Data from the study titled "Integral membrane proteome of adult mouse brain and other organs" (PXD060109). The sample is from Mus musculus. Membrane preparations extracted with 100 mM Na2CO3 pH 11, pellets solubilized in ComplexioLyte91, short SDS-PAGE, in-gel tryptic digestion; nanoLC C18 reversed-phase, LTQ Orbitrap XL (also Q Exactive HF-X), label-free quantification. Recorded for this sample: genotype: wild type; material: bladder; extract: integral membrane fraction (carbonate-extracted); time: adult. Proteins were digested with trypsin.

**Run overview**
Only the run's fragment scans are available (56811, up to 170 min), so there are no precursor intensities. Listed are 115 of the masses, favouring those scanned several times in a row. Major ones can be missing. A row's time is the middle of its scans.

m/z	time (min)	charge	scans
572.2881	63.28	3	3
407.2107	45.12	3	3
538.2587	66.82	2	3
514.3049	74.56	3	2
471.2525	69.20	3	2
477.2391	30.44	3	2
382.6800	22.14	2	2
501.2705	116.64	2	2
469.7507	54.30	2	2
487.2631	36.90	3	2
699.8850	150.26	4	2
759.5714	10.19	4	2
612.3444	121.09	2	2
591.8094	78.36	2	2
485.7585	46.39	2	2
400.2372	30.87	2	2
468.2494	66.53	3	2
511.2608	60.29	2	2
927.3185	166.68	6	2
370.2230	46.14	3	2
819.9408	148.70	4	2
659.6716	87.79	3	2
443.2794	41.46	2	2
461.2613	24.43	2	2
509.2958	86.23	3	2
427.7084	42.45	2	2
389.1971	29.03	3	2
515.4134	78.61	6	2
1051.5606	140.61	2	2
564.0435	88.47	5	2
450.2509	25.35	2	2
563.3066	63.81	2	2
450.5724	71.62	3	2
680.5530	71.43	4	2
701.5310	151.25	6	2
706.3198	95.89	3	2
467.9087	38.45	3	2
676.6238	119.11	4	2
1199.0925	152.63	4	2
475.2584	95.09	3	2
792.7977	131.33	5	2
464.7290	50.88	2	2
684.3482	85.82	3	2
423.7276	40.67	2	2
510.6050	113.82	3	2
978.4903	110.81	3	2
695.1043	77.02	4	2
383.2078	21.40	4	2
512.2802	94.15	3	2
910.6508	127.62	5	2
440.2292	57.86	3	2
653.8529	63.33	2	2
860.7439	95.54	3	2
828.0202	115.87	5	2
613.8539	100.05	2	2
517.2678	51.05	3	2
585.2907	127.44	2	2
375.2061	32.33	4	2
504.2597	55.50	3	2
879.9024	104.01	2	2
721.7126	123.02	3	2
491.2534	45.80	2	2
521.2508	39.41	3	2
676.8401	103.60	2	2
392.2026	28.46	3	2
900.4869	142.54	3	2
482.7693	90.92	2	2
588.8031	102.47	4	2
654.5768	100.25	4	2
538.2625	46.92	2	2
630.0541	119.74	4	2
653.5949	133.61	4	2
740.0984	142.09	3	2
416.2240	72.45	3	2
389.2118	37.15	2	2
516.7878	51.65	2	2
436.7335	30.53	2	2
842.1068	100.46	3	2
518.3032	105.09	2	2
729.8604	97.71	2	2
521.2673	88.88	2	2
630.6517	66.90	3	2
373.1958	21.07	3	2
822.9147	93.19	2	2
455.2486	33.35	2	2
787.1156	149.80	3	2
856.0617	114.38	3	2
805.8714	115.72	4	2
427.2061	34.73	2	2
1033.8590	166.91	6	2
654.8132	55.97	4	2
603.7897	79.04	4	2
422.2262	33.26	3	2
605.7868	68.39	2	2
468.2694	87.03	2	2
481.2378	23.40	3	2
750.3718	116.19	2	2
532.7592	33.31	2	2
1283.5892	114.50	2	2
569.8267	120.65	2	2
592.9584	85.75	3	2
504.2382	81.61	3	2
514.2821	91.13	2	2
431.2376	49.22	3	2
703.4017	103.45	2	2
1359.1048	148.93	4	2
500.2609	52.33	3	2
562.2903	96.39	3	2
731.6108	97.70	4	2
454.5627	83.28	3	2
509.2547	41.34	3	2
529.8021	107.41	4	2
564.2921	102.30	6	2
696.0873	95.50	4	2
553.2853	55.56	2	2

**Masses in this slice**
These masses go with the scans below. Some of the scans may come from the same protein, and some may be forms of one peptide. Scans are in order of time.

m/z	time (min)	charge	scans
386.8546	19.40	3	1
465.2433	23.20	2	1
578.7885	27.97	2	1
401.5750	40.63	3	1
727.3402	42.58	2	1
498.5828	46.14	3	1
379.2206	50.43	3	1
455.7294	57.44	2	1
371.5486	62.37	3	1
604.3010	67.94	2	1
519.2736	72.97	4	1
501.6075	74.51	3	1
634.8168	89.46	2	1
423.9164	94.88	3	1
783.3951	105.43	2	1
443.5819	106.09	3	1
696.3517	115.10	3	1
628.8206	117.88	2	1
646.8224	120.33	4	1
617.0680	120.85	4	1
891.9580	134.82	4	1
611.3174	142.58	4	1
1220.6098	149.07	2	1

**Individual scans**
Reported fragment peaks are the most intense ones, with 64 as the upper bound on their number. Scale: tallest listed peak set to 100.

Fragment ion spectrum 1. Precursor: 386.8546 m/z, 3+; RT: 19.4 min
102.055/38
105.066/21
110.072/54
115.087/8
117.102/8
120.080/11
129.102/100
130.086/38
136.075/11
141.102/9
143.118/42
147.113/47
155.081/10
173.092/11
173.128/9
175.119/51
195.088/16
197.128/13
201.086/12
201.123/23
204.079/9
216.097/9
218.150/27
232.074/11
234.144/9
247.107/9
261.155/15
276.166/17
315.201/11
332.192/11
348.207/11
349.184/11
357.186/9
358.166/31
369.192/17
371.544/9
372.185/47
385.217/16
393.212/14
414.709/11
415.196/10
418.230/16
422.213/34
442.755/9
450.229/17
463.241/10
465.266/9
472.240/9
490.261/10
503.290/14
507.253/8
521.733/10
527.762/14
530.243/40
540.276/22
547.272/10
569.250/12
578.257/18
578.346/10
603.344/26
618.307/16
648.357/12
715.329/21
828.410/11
Proposed peptide: VC[+57.0215]ALHDC[+57.0215]KR [0.99]
From: Collagen alpha-5(VI) chain (Col6a5, A6H584)
Explained peaks:
ion	m/z
imm. H	110.072
y1	175.119
y5^2+	358.166
y6^2+	414.709
y7^2+	450.229
y3	463.241
y8-NH3^2+	521.733
y8^2+	530.243
y5	715.329
y6	828.410
Likely co-fragmented peptide: KGDAPAAEAEAK/3 at m/z 386.53, with y1 147.113, y2 218.150, b4 372.185, y4 418.230, b6 540.276, y5 547.272, y6 618.307

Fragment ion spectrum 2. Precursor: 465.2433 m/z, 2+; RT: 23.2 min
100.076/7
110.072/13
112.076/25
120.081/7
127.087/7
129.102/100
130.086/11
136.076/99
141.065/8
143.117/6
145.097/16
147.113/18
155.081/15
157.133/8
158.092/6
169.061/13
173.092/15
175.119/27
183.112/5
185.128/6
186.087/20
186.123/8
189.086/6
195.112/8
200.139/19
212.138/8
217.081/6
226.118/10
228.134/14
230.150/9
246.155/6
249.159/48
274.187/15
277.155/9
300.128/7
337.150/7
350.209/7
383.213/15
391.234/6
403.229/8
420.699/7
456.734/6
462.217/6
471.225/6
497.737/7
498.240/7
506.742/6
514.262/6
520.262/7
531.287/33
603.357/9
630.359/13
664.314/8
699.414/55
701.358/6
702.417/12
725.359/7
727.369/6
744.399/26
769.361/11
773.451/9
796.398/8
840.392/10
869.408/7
Proposed peptide: ANNVQEVR [0.99]
From: Mitochondrial disaggregase (Clpb, Q60649)
Explained peaks:
ion	m/z
a2	158.092
b2-NH3	169.061
y1	175.119
b2	186.087
y2	274.187
b3	300.128
y3	403.229
precursor-NH3^2+	456.734
y4-NH3	514.262
y4	531.287
y5	630.359
y6-NH3	727.369
y6	744.399

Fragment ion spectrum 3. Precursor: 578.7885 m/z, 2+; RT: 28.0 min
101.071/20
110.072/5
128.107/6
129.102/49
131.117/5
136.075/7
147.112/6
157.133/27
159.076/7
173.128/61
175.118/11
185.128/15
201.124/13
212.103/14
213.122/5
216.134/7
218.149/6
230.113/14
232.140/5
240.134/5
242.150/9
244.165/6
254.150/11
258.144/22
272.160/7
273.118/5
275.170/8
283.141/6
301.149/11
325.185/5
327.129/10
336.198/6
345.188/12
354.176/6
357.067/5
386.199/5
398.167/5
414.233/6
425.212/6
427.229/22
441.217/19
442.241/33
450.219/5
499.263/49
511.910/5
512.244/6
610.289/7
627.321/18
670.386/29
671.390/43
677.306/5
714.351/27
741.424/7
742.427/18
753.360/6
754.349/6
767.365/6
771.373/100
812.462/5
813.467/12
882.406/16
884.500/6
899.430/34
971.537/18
Proposed peptide: SGLQGSQGPP[+15.9949]GR [0.75]
From: Collagen alpha-5(VI) chain (Col6a5, A6H584), if the peptide is right
Explained peaks:
ion	m/z
imm. Q	101.071
y1	175.118
y2	232.140
b3-H2O	240.134
int(LQ)	242.150
b3	258.144
int(QGS)	273.118
int(QGP)	283.141
y3	345.188
b4	386.199
b5-H2O	425.212
y9-H2O^2+	441.217
y4	442.241
y9^2+	450.219
y5	499.263
b6-H2O	512.244
y6-NH3	610.289
y6	627.321
y7	714.351
y8-H2O	753.360
y8-NH3	754.349
y8	771.373
y9-NH3	882.406
y9	899.430

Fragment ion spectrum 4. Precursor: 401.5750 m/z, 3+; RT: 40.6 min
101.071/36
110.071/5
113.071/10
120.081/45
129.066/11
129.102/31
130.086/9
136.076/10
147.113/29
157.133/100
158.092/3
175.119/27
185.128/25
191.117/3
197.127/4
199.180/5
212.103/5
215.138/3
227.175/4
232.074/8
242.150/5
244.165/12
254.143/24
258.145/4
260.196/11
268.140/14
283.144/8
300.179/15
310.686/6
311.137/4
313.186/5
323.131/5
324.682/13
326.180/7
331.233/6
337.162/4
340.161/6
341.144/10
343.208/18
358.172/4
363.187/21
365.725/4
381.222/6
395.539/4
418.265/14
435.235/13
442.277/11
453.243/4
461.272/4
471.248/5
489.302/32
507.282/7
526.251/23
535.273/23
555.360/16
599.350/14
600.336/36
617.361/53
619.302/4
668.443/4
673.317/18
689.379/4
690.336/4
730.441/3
Proposed peptide: GRPSHLLVPAR [0.99]
From: Gamma-2-syntrophin (Sntg2, Q925E0)
Explained peaks:
ion	m/z
imm. H	110.071
y1-NH3	158.092
y1	175.119
b5^2+	268.140
b6^2+	324.682
y3-NH3	326.180
y3	343.208
b7^2+	381.222
y4	442.277
b5	535.273
y5	555.360
y6	668.443

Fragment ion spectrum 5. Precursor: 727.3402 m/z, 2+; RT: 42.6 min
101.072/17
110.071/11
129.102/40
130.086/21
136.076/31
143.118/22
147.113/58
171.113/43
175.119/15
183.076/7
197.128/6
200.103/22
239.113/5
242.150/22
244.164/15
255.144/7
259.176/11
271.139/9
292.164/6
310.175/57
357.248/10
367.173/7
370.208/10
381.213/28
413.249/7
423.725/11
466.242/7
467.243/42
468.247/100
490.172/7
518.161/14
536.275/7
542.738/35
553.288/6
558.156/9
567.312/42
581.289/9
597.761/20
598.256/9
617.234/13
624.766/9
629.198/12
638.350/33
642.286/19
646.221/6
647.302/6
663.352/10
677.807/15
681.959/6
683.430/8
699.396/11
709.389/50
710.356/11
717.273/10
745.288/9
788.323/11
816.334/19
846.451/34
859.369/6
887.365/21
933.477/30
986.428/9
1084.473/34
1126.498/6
Proposed peptide: VAAQC[+47.9847]SHAAVSAYK [0.90]
From: Peptidyl-tRNA hydrolase 2, mitochondrial (Ptrh2, Q8R2Y8)
Explained peaks:
ion	m/z
imm. Q	101.072
imm. H	110.071
y1-H2O	129.102
y1-NH3	130.086
imm. Y	136.076
a2	143.118
y1	147.113
b2	171.113
int(AQ)	200.103
b3	242.150
int(AAQ)	271.139
y2-H2O	292.164
y2	310.175
int(SHAA)	367.173
b4	370.208
y3	381.213
y8^2+	423.725
y9^2+	467.243
y4	468.247
y10^2+	542.738
y5	567.312
y11-H2O^2+	597.761
y11-NH3^2+	598.256
y6	638.350
y12^2+	642.286
y13^2+	677.807
y7	709.389
b7	745.288
b8	816.334
y8	846.451
a9	859.369
b9	887.365
y9	933.477
b10	986.428
y10	1084.473
b12-H2O	1126.498

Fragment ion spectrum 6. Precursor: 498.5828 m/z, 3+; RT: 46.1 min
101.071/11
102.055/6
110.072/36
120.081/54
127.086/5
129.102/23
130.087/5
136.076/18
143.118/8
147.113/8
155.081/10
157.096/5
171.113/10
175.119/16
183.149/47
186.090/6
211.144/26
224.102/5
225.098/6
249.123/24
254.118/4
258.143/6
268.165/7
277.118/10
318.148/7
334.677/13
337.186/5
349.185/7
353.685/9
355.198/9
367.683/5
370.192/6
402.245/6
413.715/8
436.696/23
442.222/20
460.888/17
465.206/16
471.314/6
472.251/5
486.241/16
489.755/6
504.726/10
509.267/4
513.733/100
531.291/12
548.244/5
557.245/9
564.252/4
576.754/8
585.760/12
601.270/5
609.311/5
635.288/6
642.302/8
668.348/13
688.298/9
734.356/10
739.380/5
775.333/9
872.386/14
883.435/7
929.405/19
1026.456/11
Proposed peptide: LPLGSPGPSSDHSSR [0.99]
From: Gamma-2-syntrophin (Sntg2, Q925E0)
Explained peaks:
ion	m/z
imm. H	110.072
int(PG-CO)	127.086
int(LG-CO)	143.118
int(PG)	155.081
int(LG)	171.113
y1	175.119
a2	183.149
b2	211.144
int(HS)	225.098
int(LGS)	258.143
int(PLG)	268.165
y3	349.185
int(PLGS)	355.198
y8^2+	436.696
y14^3+	460.888
y9^2+	465.206
y4	486.241
y10-H2O^2+	504.726
y10^2+	513.733
y11-H2O^2+	548.244
y11^2+	557.245
y12-H2O^2+	576.754
y12^2+	585.760
y5	601.270
y13^2+	642.302
y6	688.298
y7	775.333
y8	872.386
y9	929.405
y10	1026.456

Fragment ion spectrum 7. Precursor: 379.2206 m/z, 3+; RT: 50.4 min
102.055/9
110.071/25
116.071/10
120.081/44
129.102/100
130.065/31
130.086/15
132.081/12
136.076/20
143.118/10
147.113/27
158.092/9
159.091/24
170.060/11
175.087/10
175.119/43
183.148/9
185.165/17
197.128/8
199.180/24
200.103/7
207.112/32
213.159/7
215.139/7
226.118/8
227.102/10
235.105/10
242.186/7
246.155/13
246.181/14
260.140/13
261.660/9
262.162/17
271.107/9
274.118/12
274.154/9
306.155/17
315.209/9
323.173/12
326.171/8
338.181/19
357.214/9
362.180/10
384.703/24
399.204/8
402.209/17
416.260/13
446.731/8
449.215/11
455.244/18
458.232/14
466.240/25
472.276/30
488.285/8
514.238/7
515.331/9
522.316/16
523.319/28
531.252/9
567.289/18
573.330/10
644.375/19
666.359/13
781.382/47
Proposed peptide: IIKDVTQYR [0.99]
From: Collagen alpha-5(VI) chain (Col6a5, A6H584) (or a close relative)
Explained peaks:
ion	m/z
imm. Y	136.076
y1-NH3	158.092
y1	175.119
a2	199.180
y2	338.181
int(IKD)	357.214
y7-NH3^2+	446.731
y3-NH3	449.215
y7^2+	455.244
y3	466.240
y4	567.289
y5	666.359
y6	781.382

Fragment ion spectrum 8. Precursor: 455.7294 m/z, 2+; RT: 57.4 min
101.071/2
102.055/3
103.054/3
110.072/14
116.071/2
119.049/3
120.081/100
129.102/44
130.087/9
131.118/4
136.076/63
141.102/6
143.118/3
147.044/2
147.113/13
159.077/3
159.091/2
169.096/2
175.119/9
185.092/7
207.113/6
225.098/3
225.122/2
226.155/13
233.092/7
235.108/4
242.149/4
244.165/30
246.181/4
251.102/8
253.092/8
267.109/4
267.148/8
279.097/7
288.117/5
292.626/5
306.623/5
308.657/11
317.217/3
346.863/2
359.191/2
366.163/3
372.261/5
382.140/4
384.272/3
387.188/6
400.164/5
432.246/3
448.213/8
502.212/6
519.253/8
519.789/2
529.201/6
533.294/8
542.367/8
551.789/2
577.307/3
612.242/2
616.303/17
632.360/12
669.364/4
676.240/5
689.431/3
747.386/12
Proposed peptide: YDVTDAVK [0.99]
From: Collagen alpha-5(VI) chain (Col6a5, A6H584)
Explained peaks:
ion	m/z
y1-H2O	129.102
y1-NH3	130.087
imm. Y	136.076
y1	147.113
y2	246.181
a2	251.102
y5^2+	267.148
b2	279.097
int(TDA)	288.117
y3	317.217
int(VTDA)	387.188
y4	432.246
y5	533.294
y6	632.360
y7	747.386
Likely co-fragmented peptide: FDHEM[+15.9949]FGLKPK/3 at m/z 455.56, with y2 244.165, y3 372.261, b3 400.164, b4 529.201, y5 542.367, b5 676.240, y6 689.431

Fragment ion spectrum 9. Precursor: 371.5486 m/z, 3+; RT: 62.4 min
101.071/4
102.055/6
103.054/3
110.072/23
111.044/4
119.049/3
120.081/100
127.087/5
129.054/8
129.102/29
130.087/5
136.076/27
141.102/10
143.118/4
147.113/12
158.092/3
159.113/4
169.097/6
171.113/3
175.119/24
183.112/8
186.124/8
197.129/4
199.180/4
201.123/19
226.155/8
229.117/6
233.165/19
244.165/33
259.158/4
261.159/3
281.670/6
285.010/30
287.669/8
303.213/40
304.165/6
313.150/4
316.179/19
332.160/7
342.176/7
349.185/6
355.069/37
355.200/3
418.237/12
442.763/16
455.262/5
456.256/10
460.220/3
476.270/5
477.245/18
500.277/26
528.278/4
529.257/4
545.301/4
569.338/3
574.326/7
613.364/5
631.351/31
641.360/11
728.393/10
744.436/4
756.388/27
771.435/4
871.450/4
Proposed peptide: GLTLPGAGEGIK [0.95]
From: Sodium- and chloride-dependent taurine transporter (Slc6a6, O35316)
Explained peaks:
ion	m/z
imm. E	102.055
y1-H2O	129.102
y1-NH3	130.087
a2	143.118
y1	147.113
y3^2+	159.113
b2	171.113
a3	244.165
y6^2+	287.669
y7^2+	316.179
y6	574.326
y7	631.351
y8	728.393

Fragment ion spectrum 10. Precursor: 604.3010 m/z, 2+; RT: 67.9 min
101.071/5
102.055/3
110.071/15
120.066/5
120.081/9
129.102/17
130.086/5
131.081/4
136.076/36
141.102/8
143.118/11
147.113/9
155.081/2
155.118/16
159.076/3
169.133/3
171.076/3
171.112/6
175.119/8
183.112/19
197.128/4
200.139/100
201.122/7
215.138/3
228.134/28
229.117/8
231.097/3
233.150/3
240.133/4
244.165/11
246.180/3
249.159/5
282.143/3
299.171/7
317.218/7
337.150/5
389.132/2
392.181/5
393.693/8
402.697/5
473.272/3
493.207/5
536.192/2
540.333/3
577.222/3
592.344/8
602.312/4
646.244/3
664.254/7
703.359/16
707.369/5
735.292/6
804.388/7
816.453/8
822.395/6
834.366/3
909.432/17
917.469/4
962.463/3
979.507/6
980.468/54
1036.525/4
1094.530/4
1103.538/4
Proposed peptide: NIASDDFQAVK [0.99]
From: Collagen alpha-5(VI) chain (Col6a5, A6H584)
Explained peaks:
ion	m/z
imm. Q	101.071
imm. F	120.081
y1-H2O	129.102
y1-NH3	130.086
int(AS-CO)	131.081
int(AV-CO)	143.118
y1	147.113
int(AS)	159.076
int(AV)	171.112
a2	200.139
b2	228.134
y2	246.180
b3-NH3	282.143
b3	299.171
y3	317.218
int(ASDD)	389.132
y7-H2O^2+	402.697
y5	592.344
y6	707.369
y7-H2O	804.388
y7	822.395
y8	909.432
y9-H2O	962.463
y9	980.468

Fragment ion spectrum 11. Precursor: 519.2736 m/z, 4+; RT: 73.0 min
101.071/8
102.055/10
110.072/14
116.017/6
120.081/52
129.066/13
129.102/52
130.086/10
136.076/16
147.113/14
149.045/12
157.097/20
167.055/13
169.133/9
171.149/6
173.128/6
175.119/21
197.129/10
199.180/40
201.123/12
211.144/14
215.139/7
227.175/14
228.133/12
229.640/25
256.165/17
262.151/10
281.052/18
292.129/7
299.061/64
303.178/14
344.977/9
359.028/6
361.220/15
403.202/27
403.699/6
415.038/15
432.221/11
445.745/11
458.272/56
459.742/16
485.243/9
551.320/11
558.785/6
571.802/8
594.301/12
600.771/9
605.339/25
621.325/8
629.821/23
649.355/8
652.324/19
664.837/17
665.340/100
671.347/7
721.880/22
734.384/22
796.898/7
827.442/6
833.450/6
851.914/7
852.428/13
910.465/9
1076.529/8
Proposed peptide: VGVVQYSHKNEVEFPVSR [0.99]
From: Collagen alpha-5(VI) chain (Col6a5, A6H584)
Explained peaks:
ion	m/z
imm. Q	101.071
imm. E	102.055
imm. H	110.072
imm. F	120.081
a2	129.102
imm. Y	136.076
b2	157.097
y1	175.119
y4^2+	229.640
b3	256.165
y2	262.151
y5^2+	303.178
y3	361.220
y4	458.272
y10-NH3^2+	594.301
y5	605.339
b11^2+	621.325
y11^2+	671.347
y6	734.384
y7	833.450
y14-NH3^2+	851.914
b8-H2O	852.428
y9	1076.529

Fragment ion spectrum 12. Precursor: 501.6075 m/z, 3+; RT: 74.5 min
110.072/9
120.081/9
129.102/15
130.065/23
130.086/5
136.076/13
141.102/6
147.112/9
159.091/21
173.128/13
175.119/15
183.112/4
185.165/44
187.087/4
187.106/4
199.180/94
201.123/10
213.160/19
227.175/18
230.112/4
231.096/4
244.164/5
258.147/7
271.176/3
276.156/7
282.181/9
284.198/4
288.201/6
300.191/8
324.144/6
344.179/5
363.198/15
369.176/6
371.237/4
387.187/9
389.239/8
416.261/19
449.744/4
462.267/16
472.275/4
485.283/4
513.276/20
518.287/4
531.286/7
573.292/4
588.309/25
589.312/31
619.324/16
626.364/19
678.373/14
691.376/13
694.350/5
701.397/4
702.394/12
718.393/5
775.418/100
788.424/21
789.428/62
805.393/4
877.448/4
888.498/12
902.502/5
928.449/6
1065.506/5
Proposed peptide: IRNEIWTQVSTR [0.90]
From: Collagen alpha-5(VI) chain (Col6a5, A6H584)
Explained peaks:
ion	m/z
imm. W	159.091
y1	175.119
y3	363.198
y4	462.267
a4	485.283
b4	513.276
y5-NH3	573.292
b5	626.364
y6	691.376
y7	877.448
Likely co-fragmented peptide: VLSIGDGIAR/2 at m/z 500.79, with b2 213.160, b3 300.191, y4 416.261, y5 531.286, y6 588.309, y7 701.397, y8 788.424

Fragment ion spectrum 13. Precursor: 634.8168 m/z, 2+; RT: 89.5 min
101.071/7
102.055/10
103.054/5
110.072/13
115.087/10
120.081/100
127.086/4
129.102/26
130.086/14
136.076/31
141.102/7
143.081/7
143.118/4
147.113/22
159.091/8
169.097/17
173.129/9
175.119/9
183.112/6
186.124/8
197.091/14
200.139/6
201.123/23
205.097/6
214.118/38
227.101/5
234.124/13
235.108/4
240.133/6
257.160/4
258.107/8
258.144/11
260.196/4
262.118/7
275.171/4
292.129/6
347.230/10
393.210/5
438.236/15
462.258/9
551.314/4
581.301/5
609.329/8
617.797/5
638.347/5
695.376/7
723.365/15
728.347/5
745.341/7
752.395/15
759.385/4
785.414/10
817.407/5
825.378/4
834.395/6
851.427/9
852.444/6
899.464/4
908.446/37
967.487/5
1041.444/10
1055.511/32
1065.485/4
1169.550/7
Proposed peptide: VNFGQNFDSLK [0.99]
From: Collagen alpha-5(VI) chain (Col6a5, A6H584)
Explained peaks:
ion	m/z
imm. Q	101.071
imm. F	120.081
y1-H2O	129.102
y1-NH3	130.086
y1	147.113
int(SL-CO)	173.129
int(SL-H2O)	183.112
a2	186.124
b2-NH3	197.091
int(SL)	201.123
int(FG)	205.097
b2	214.118
int(NF-CO)	234.124
y2	260.196
int(NF)	262.118
y3	347.230
y4	462.258
y5	609.329
y6	723.365
y7-NH3	834.395
y7	851.427
y8	908.446
y9	1055.511
y10	1169.550

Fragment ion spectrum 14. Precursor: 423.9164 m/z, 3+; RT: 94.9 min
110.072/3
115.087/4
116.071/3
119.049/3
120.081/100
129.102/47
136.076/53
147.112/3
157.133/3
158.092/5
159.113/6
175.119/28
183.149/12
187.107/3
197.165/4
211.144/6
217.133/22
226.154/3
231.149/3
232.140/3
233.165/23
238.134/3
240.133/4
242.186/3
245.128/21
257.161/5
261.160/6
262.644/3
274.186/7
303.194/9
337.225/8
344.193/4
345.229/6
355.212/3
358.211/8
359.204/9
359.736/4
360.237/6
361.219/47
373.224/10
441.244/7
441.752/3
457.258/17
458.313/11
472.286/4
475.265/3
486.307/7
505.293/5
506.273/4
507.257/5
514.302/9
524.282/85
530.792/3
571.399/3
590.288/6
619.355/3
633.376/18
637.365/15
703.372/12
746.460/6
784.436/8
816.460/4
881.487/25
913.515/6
Proposed peptide: FLKPFIYSVR [0.99]
From: Collagen alpha-5(VI) chain (Col6a5, A6H584)
Explained peaks:
ion	m/z
imm. F	120.081
imm. Y	136.076
y1-NH3	158.092
int(SV-CO)	159.113
y1	175.119
int(SV)	187.107
int(PF-CO)	217.133
int(KP)	226.154
a2	233.165
int(LK)	242.186
int(PF)	245.128
y2-NH3	257.161
b2	261.160
y4^2+	262.644
y2	274.186
y3-NH3	344.193
y3	361.219
int(KPF)	373.224
y7^2+	441.244
a4	458.313
b4	486.307
y8^2+	505.293
y4-H2O	506.273
y4-NH3	507.257
y4	524.282
y5-H2O	619.355
b5	633.376
y5	637.365
b6	746.460
y6	784.436
y7	881.487
Likely co-fragmented peptide: LPFPIIDDKGR/3 at m/z 424.24, with b2 211.144, y2 232.140, b3 358.211, y3 360.237, y4 475.265, y5 590.288, y6 703.372, y7 816.460, y8 913.515

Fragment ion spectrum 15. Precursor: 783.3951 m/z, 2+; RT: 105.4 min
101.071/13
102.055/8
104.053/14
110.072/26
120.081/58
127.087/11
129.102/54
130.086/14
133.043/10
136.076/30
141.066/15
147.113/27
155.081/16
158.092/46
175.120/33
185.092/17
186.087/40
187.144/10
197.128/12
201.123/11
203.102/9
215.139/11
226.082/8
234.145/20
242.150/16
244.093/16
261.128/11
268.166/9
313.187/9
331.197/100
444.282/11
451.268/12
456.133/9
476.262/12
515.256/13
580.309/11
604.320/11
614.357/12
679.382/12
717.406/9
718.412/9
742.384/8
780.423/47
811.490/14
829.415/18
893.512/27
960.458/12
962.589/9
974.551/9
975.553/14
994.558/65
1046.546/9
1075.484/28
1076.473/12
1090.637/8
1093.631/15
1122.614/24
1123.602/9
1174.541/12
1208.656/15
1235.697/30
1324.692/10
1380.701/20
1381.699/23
Proposed peptide: NAGDDVTITVEYLR [0.99]
From: Gamma-2-syntrophin (Sntg2, Q925E0)
Explained peaks:
ion	m/z
imm. E	102.055
imm. Y	136.076
a2	158.092
y1	175.120
b2	186.087
b3-NH3	226.082
int(AGD)	244.093
y3	451.268
b5-NH3	456.133
y4	580.309
y5	679.382
y6	780.423
y7	893.512
y8	994.558
y9	1093.631
y10	1208.656
y12	1380.701
y12 13C	1381.699

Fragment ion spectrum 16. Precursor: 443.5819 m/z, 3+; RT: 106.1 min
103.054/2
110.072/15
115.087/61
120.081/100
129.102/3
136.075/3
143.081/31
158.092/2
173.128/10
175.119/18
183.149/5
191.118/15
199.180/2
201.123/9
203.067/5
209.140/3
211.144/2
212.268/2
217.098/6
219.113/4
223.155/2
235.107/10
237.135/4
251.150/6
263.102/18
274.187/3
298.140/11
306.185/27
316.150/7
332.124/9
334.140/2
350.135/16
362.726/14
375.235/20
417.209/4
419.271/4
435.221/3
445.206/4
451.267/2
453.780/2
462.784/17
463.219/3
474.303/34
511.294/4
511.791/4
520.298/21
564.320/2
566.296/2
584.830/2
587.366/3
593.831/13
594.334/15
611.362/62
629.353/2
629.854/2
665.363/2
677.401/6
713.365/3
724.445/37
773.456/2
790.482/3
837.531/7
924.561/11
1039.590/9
Proposed peptide: AAFDSLLHVTVR [0.99]
From: Collagen alpha-5(VI) chain (Col6a5, A6H584)
Explained peaks:
ion	m/z
imm. H	110.072
a2	115.087
imm. F	120.081
b2	143.081
y1-NH3	158.092
int(SL-CO)	173.128
y1	175.119
int(AF-CO)	191.118
int(SL)	201.123
int(DS)	203.067
int(HV-CO)	209.140
int(AF)	219.113
int(LH-CO)	223.155
int(FD-CO)	235.107
int(HV)	237.135
int(LH)	251.150
int(FD)	263.102
y2	274.187
int(DSL-H2O)	298.140
y5^2+	306.185
int(DSL)	316.150
int(FDS-H2O)	332.124
int(AFD)	334.140
int(FDS)	350.135
y6^2+	362.726
y3	375.235
y7^2+	419.271
int(SLLH)	451.267
y8-H2O^2+	453.780
y8^2+	462.784
int(FDSL)	463.219
y4	474.303
y9-H2O^2+	511.294
y9^2+	520.298
y10-H2O^2+	584.830
y10^2+	593.831
y5-NH3	594.334
y5	611.362
y11^2+	629.353
y11^2+ 13C	629.854
y6	724.445
y7	837.531
y8	924.561
y9	1039.590

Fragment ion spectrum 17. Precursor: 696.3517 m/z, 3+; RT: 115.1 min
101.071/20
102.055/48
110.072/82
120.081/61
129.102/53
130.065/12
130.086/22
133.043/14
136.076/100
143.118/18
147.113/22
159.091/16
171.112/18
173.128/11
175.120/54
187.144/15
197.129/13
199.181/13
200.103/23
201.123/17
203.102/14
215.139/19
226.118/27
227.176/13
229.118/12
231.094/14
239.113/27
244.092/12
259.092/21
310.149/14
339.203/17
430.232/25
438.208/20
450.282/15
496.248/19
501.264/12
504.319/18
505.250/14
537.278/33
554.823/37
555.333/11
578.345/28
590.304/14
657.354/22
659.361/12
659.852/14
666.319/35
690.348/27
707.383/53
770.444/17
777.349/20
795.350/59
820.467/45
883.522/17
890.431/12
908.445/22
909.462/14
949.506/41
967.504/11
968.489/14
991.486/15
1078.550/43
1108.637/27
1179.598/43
Proposed peptide: HTQAVEELTEQLEQFKR selected as M+1 [0.90]
From: Myosin-11 (Myh11, O08638)
Explained peaks:
ion	m/z
imm. Q	101.071
imm. E	102.055
imm. H	110.072
imm. F	120.081
y1	175.120
b2	239.113
b4	438.208
y3	450.282
b9-H2O^2+	496.248
b9^2+	505.250
b5	537.278
y4	578.345
b6	666.319
b12^2+	690.348
y5	707.383
b7-H2O	777.349
y6	820.467
b8-H2O	890.431
b8	908.445
b9-H2O	991.486

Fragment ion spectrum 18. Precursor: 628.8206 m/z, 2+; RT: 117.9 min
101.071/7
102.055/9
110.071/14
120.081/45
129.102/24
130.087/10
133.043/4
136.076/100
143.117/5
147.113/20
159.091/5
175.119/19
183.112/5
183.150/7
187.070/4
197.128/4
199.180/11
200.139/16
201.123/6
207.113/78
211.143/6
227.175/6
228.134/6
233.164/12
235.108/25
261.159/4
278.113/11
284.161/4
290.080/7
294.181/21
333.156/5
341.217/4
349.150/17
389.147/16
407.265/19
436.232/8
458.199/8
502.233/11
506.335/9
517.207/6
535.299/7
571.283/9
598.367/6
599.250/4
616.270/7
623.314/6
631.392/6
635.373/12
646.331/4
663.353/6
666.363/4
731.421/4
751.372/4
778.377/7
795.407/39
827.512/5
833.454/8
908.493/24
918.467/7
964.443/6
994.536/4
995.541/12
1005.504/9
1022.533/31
Proposed peptide: AYNLC[+57.0215]EVLFK [0.99]
From: Gamma-2-syntrophin (Sntg2, Q925E0)
Explained peaks:
ion	m/z
imm. E	102.055
imm. F	120.081
y1-H2O	129.102
y1-NH3	130.087
imm. C(cam)	133.043
imm. Y	136.076
y1	147.113
int(NL-CO)	200.139
a2	207.113
int(NL)	228.134
int(LF-CO)	233.164
b2	235.108
int(LF)	261.159
int(YN)	278.113
int(C[+57.0215]E)	290.080
y2	294.181
b3	349.150
int(C[+57.0215]EV)	389.147
y3	407.265
int(LC[+57.0215]EV)	502.233
y4	506.335
int(NLC[+57.0215]E)	517.207
y5	635.373
y6-NH3	778.377
y6	795.407
y7	908.493
y8-NH3	1005.504
y8	1022.533

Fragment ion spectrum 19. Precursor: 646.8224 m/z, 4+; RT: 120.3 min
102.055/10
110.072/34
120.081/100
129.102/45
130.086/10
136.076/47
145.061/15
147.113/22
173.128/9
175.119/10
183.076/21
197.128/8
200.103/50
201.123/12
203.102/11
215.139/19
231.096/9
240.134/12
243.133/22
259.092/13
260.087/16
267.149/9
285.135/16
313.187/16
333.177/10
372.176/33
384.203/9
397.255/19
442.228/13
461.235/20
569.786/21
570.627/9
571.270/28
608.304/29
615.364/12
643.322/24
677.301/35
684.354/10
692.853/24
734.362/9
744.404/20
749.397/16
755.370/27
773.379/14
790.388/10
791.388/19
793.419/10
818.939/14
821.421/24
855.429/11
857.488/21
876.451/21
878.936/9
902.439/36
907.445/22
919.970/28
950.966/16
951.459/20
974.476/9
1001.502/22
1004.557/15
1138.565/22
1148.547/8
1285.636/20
Proposed peptide: AQLEEISGDGSLVFHVENFDHLK [0.99]
From: Collagen alpha-5(VI) chain (Col6a5, A6H584)
Explained peaks:
ion	m/z
imm. E	102.055
imm. H	110.072
imm. F	120.081
y1-H2O	129.102
y1-NH3	130.086
int(SG)	145.061
y1	147.113
int(IS-CO)	173.128
b2-NH3	183.076
b2	200.103
int(IS)	201.123
int(LE-CO)	215.139
int(EE-CO)	231.096
int(LE)	243.133
int(EE)	259.092
int(SGD)	260.087
b3	313.187
int(LEE)	372.176
int(VFH)	384.203
y3	397.255
b4	442.228
y9^2+	569.786
b5	571.270
y10^2+	643.322
b6	684.354
y11^2+	692.853
y12^2+	749.397
y14^2+	821.421
y15^2+	878.936
y7	902.439
y16^2+	907.445
y17^2+	950.966
y17^2+ 13C	951.459
y8	1001.502
y9	1138.565
y10	1285.636
Likely co-fragmented peptide: FHATGYISSAFFFGAGEK/3 at m/z 646.31, with b2 285.135, y3 333.177, y5 461.235, y6 608.304, b6 677.301, y7 755.370, b7 790.388

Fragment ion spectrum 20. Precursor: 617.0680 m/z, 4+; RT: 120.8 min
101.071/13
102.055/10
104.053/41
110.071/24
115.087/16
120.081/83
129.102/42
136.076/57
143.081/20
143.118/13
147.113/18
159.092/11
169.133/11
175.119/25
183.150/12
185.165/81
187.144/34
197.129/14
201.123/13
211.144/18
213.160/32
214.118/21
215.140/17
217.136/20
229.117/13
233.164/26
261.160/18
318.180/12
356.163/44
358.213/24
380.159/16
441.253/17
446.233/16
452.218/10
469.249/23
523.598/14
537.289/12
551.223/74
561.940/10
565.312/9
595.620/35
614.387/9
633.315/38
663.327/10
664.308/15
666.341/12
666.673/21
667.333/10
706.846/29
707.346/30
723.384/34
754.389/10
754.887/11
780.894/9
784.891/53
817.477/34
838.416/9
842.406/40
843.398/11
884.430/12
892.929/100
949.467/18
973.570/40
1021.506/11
Proposed peptide: [-17.0265]-QLMIVITDGVSHDRDKLDEAAR [0.99]
From: Collagen alpha-5(VI) chain (Col6a5, A6H584)
Explained peaks:
ion	m/z
imm. Q	101.071
imm. E	102.055
imm. M	104.053
imm. H	110.071
y1	175.119
a2	197.129
b3	356.163
int(LMI)	358.213
a4	441.253
y4	446.233
b4-NH3	452.218
b4	469.249
y14^3+	523.598
y9^2+	537.289
y15^3+	561.940
y16^3+	595.620
y17^3+	633.315
y11^2+	663.327
y18^3+	666.341
y18^3+ 13C	666.673
y12^2+	706.846
y12^2+ 13C	707.346
y14^2+	784.891
y15^2+	842.406
y16-NH3^2+	884.430
y16^2+	892.929
y17^2+	949.467

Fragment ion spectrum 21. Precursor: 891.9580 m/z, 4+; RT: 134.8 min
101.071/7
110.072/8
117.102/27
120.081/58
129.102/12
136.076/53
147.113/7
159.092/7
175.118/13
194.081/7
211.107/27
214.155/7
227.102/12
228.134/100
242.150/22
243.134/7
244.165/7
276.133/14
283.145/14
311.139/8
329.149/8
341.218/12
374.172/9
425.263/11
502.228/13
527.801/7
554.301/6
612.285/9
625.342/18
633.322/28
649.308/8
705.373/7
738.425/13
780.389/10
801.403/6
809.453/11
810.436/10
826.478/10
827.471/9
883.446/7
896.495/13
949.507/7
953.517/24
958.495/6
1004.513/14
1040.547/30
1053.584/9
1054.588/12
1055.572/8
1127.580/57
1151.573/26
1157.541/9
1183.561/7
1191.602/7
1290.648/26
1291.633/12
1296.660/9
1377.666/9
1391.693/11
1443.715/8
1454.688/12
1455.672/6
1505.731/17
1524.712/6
Proposed peptide: VQIGALTYSNHPEILFYLNTYSSGSAIAEHLR [0.90]
From: Collagen alpha-5(VI) chain (Col6a5, A6H584)
Explained peaks:
ion	m/z
imm. Q	101.071
imm. H	110.072
imm. F	120.081
imm. Y	136.076
y1	175.118
b2-NH3	211.107
int(QI-CO)	214.155
int(PE)	227.102
b2	228.134
int(QI)	242.150
int(EI)	243.134
int(FY-CO)	283.145
int(FY)	311.139
b3	341.218
y3	425.263
y4	554.301
y5	625.342
y6	738.425
y15-NH3^2+	801.403
y8	896.495
y9	953.517
y10	1040.547
y11	1127.580
y12	1290.648
y13	1391.693
y14	1505.731

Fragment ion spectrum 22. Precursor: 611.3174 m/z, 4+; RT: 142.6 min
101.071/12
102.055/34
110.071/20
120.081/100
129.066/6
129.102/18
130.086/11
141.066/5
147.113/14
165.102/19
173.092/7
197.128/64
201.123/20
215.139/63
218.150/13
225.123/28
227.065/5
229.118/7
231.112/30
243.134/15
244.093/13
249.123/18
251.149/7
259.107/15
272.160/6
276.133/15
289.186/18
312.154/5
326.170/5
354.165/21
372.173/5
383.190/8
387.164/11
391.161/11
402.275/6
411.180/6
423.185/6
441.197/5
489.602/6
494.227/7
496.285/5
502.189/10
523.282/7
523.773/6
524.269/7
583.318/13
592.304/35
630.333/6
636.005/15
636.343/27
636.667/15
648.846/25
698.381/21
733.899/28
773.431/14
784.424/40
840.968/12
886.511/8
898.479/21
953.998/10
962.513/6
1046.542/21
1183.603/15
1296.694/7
Proposed peptide: ELEFQDLTAVLHC[+57.0215]IHSFIAAK [0.99]
From: Gamma-2-syntrophin (Sntg2, Q925E0)
Explained peaks:
ion	m/z
imm. Q	101.071
a1	102.055
imm. H	110.071
imm. F	120.081
y1-H2O	129.102
y1-NH3	130.086
y1	147.113
int(TA)	173.092
y2-NH3	201.123
a2	215.139
y2	218.150
b2-H2O	225.123
int(DL)	229.118
b2	243.134
int(QD)	244.093
int(LH)	251.149
y3-NH3	272.160
int(FQ)	276.133
y3	289.186
b3-H2O	354.165
b3	372.173
int(FQD)	391.161
y4	402.275
int(LHC[+57.0215])	411.180
y13^3+	489.602
y14^3+	523.282
y9^2+	523.773
y10^2+	592.304
y11^2+	648.846
y12^2+	698.381
y13^2+	733.899
y7	773.431
y14^2+	784.424
y15^2+	840.968
y8	886.511
y16^2+	898.479
y17-NH3^2+	953.998
y17^2+	962.513
y9	1046.542
y10	1183.603
y11	1296.694

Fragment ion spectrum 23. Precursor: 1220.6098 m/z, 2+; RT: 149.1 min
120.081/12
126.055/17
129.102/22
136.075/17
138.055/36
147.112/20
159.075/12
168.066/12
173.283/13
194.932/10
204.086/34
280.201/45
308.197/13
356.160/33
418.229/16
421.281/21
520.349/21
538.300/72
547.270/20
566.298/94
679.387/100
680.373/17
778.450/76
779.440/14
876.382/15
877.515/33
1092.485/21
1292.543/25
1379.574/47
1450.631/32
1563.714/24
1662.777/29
Proposed peptide: [-17.0265]-QFPPILVVLASAESEDDVEEAAK [0.99]
From: Collagen alpha-5(VI) chain (Col6a5, A6H584) (or a close relative)
Explained peaks:
ion	m/z
imm. F	120.081
y1-H2O	129.102
y1	147.112
int(AS)	159.075
int(PPI)	308.197
b3	356.160
y4	418.229
int(PPIL)	421.281
int(PPILV)	520.349
a5	538.300
y5	547.270
b5	566.298
b6	679.387
b7	778.450
y8	876.382
b8	877.515
y10	1092.485
y12	1292.543
y13	1379.574
y14	1450.631
y15	1563.714
y16	1662.777

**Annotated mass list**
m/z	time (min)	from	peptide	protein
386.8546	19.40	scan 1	VC[+57.0215]ALHDC[+57.0215]KR	Col6a5
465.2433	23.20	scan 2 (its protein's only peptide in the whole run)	ANNVQEVR	Clpb (rests on one peptide)
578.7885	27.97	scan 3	SGLQGSQGPP[+15.9949]GR (uncertain)	Col6a5, if the peptide is right
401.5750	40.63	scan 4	GRPSHLLVPAR	Sntg2
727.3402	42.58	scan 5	VAAQC[+47.9847]SHAAVSAYK	Ptrh2
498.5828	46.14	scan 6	LPLGSPGPSSDHSSR	Sntg2
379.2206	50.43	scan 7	IIKDVTQYR	Col6a5 (or a close relative)
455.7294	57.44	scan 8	YDVTDAVK	Col6a5
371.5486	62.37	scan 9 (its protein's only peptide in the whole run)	GLTLPGAGEGIK	Slc6a6 (rests on one peptide)
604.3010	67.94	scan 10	NIASDDFQAVK	Col6a5
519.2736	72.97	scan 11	VGVVQYSHKNEVEFPVSR	Col6a5
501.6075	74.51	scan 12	IRNEIWTQVSTR	Col6a5
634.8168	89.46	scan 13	VNFGQNFDSLK	Col6a5
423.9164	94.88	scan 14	FLKPFIYSVR	Col6a5
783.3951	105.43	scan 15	NAGDDVTITVEYLR	Sntg2
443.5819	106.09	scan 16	AAFDSLLHVTVR	Col6a5
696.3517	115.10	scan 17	HTQAVEELTEQLEQFKR selected as M+1	Myh11
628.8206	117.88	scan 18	AYNLC[+57.0215]EVLFK	Sntg2
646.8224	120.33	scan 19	AQLEEISGDGSLVFHVENFDHLK	Col6a5
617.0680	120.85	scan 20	[-17.0265]-QLMIVITDGVSHDRDKLDEAAR	Col6a5
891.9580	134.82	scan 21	VQIGALTYSNHPEILFYLNTYSSGSAIAEHLR	Col6a5
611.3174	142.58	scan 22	ELEFQDLTAVLHC[+57.0215]IHSFIAAK	Sntg2
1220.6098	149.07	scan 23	[-17.0265]-QFPPILVVLASAESEDDVEEAAK	Col6a5 (or a close relative)

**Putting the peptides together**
- Scans 1, 7, 8, 10, 11, 12, 13, 14, 16, 19, 20, 21 and 23: 13 peptides of Collagen alpha-5(VI) chain (Col6a5, A6H584). These scans cover residues 133-155, 205-213, 445-456, 513-530, 628-638, 801-823, 833-841, 883-914, 950-971, 1153-1160, 1298-1309, 2006-2016 and 2185-2194 of its 2640 residues. 2 of the peptides could also come from a close relative. Scan 3 may belong here too.
- Scans 4, 6, 15, 18 and 22: 5 peptides of Gamma-2-syntrophin (Sntg2, Q925E0). These scans cover residues 14-24, 143-156, 164-178, 347-356 and 497-517 of its 539 residues.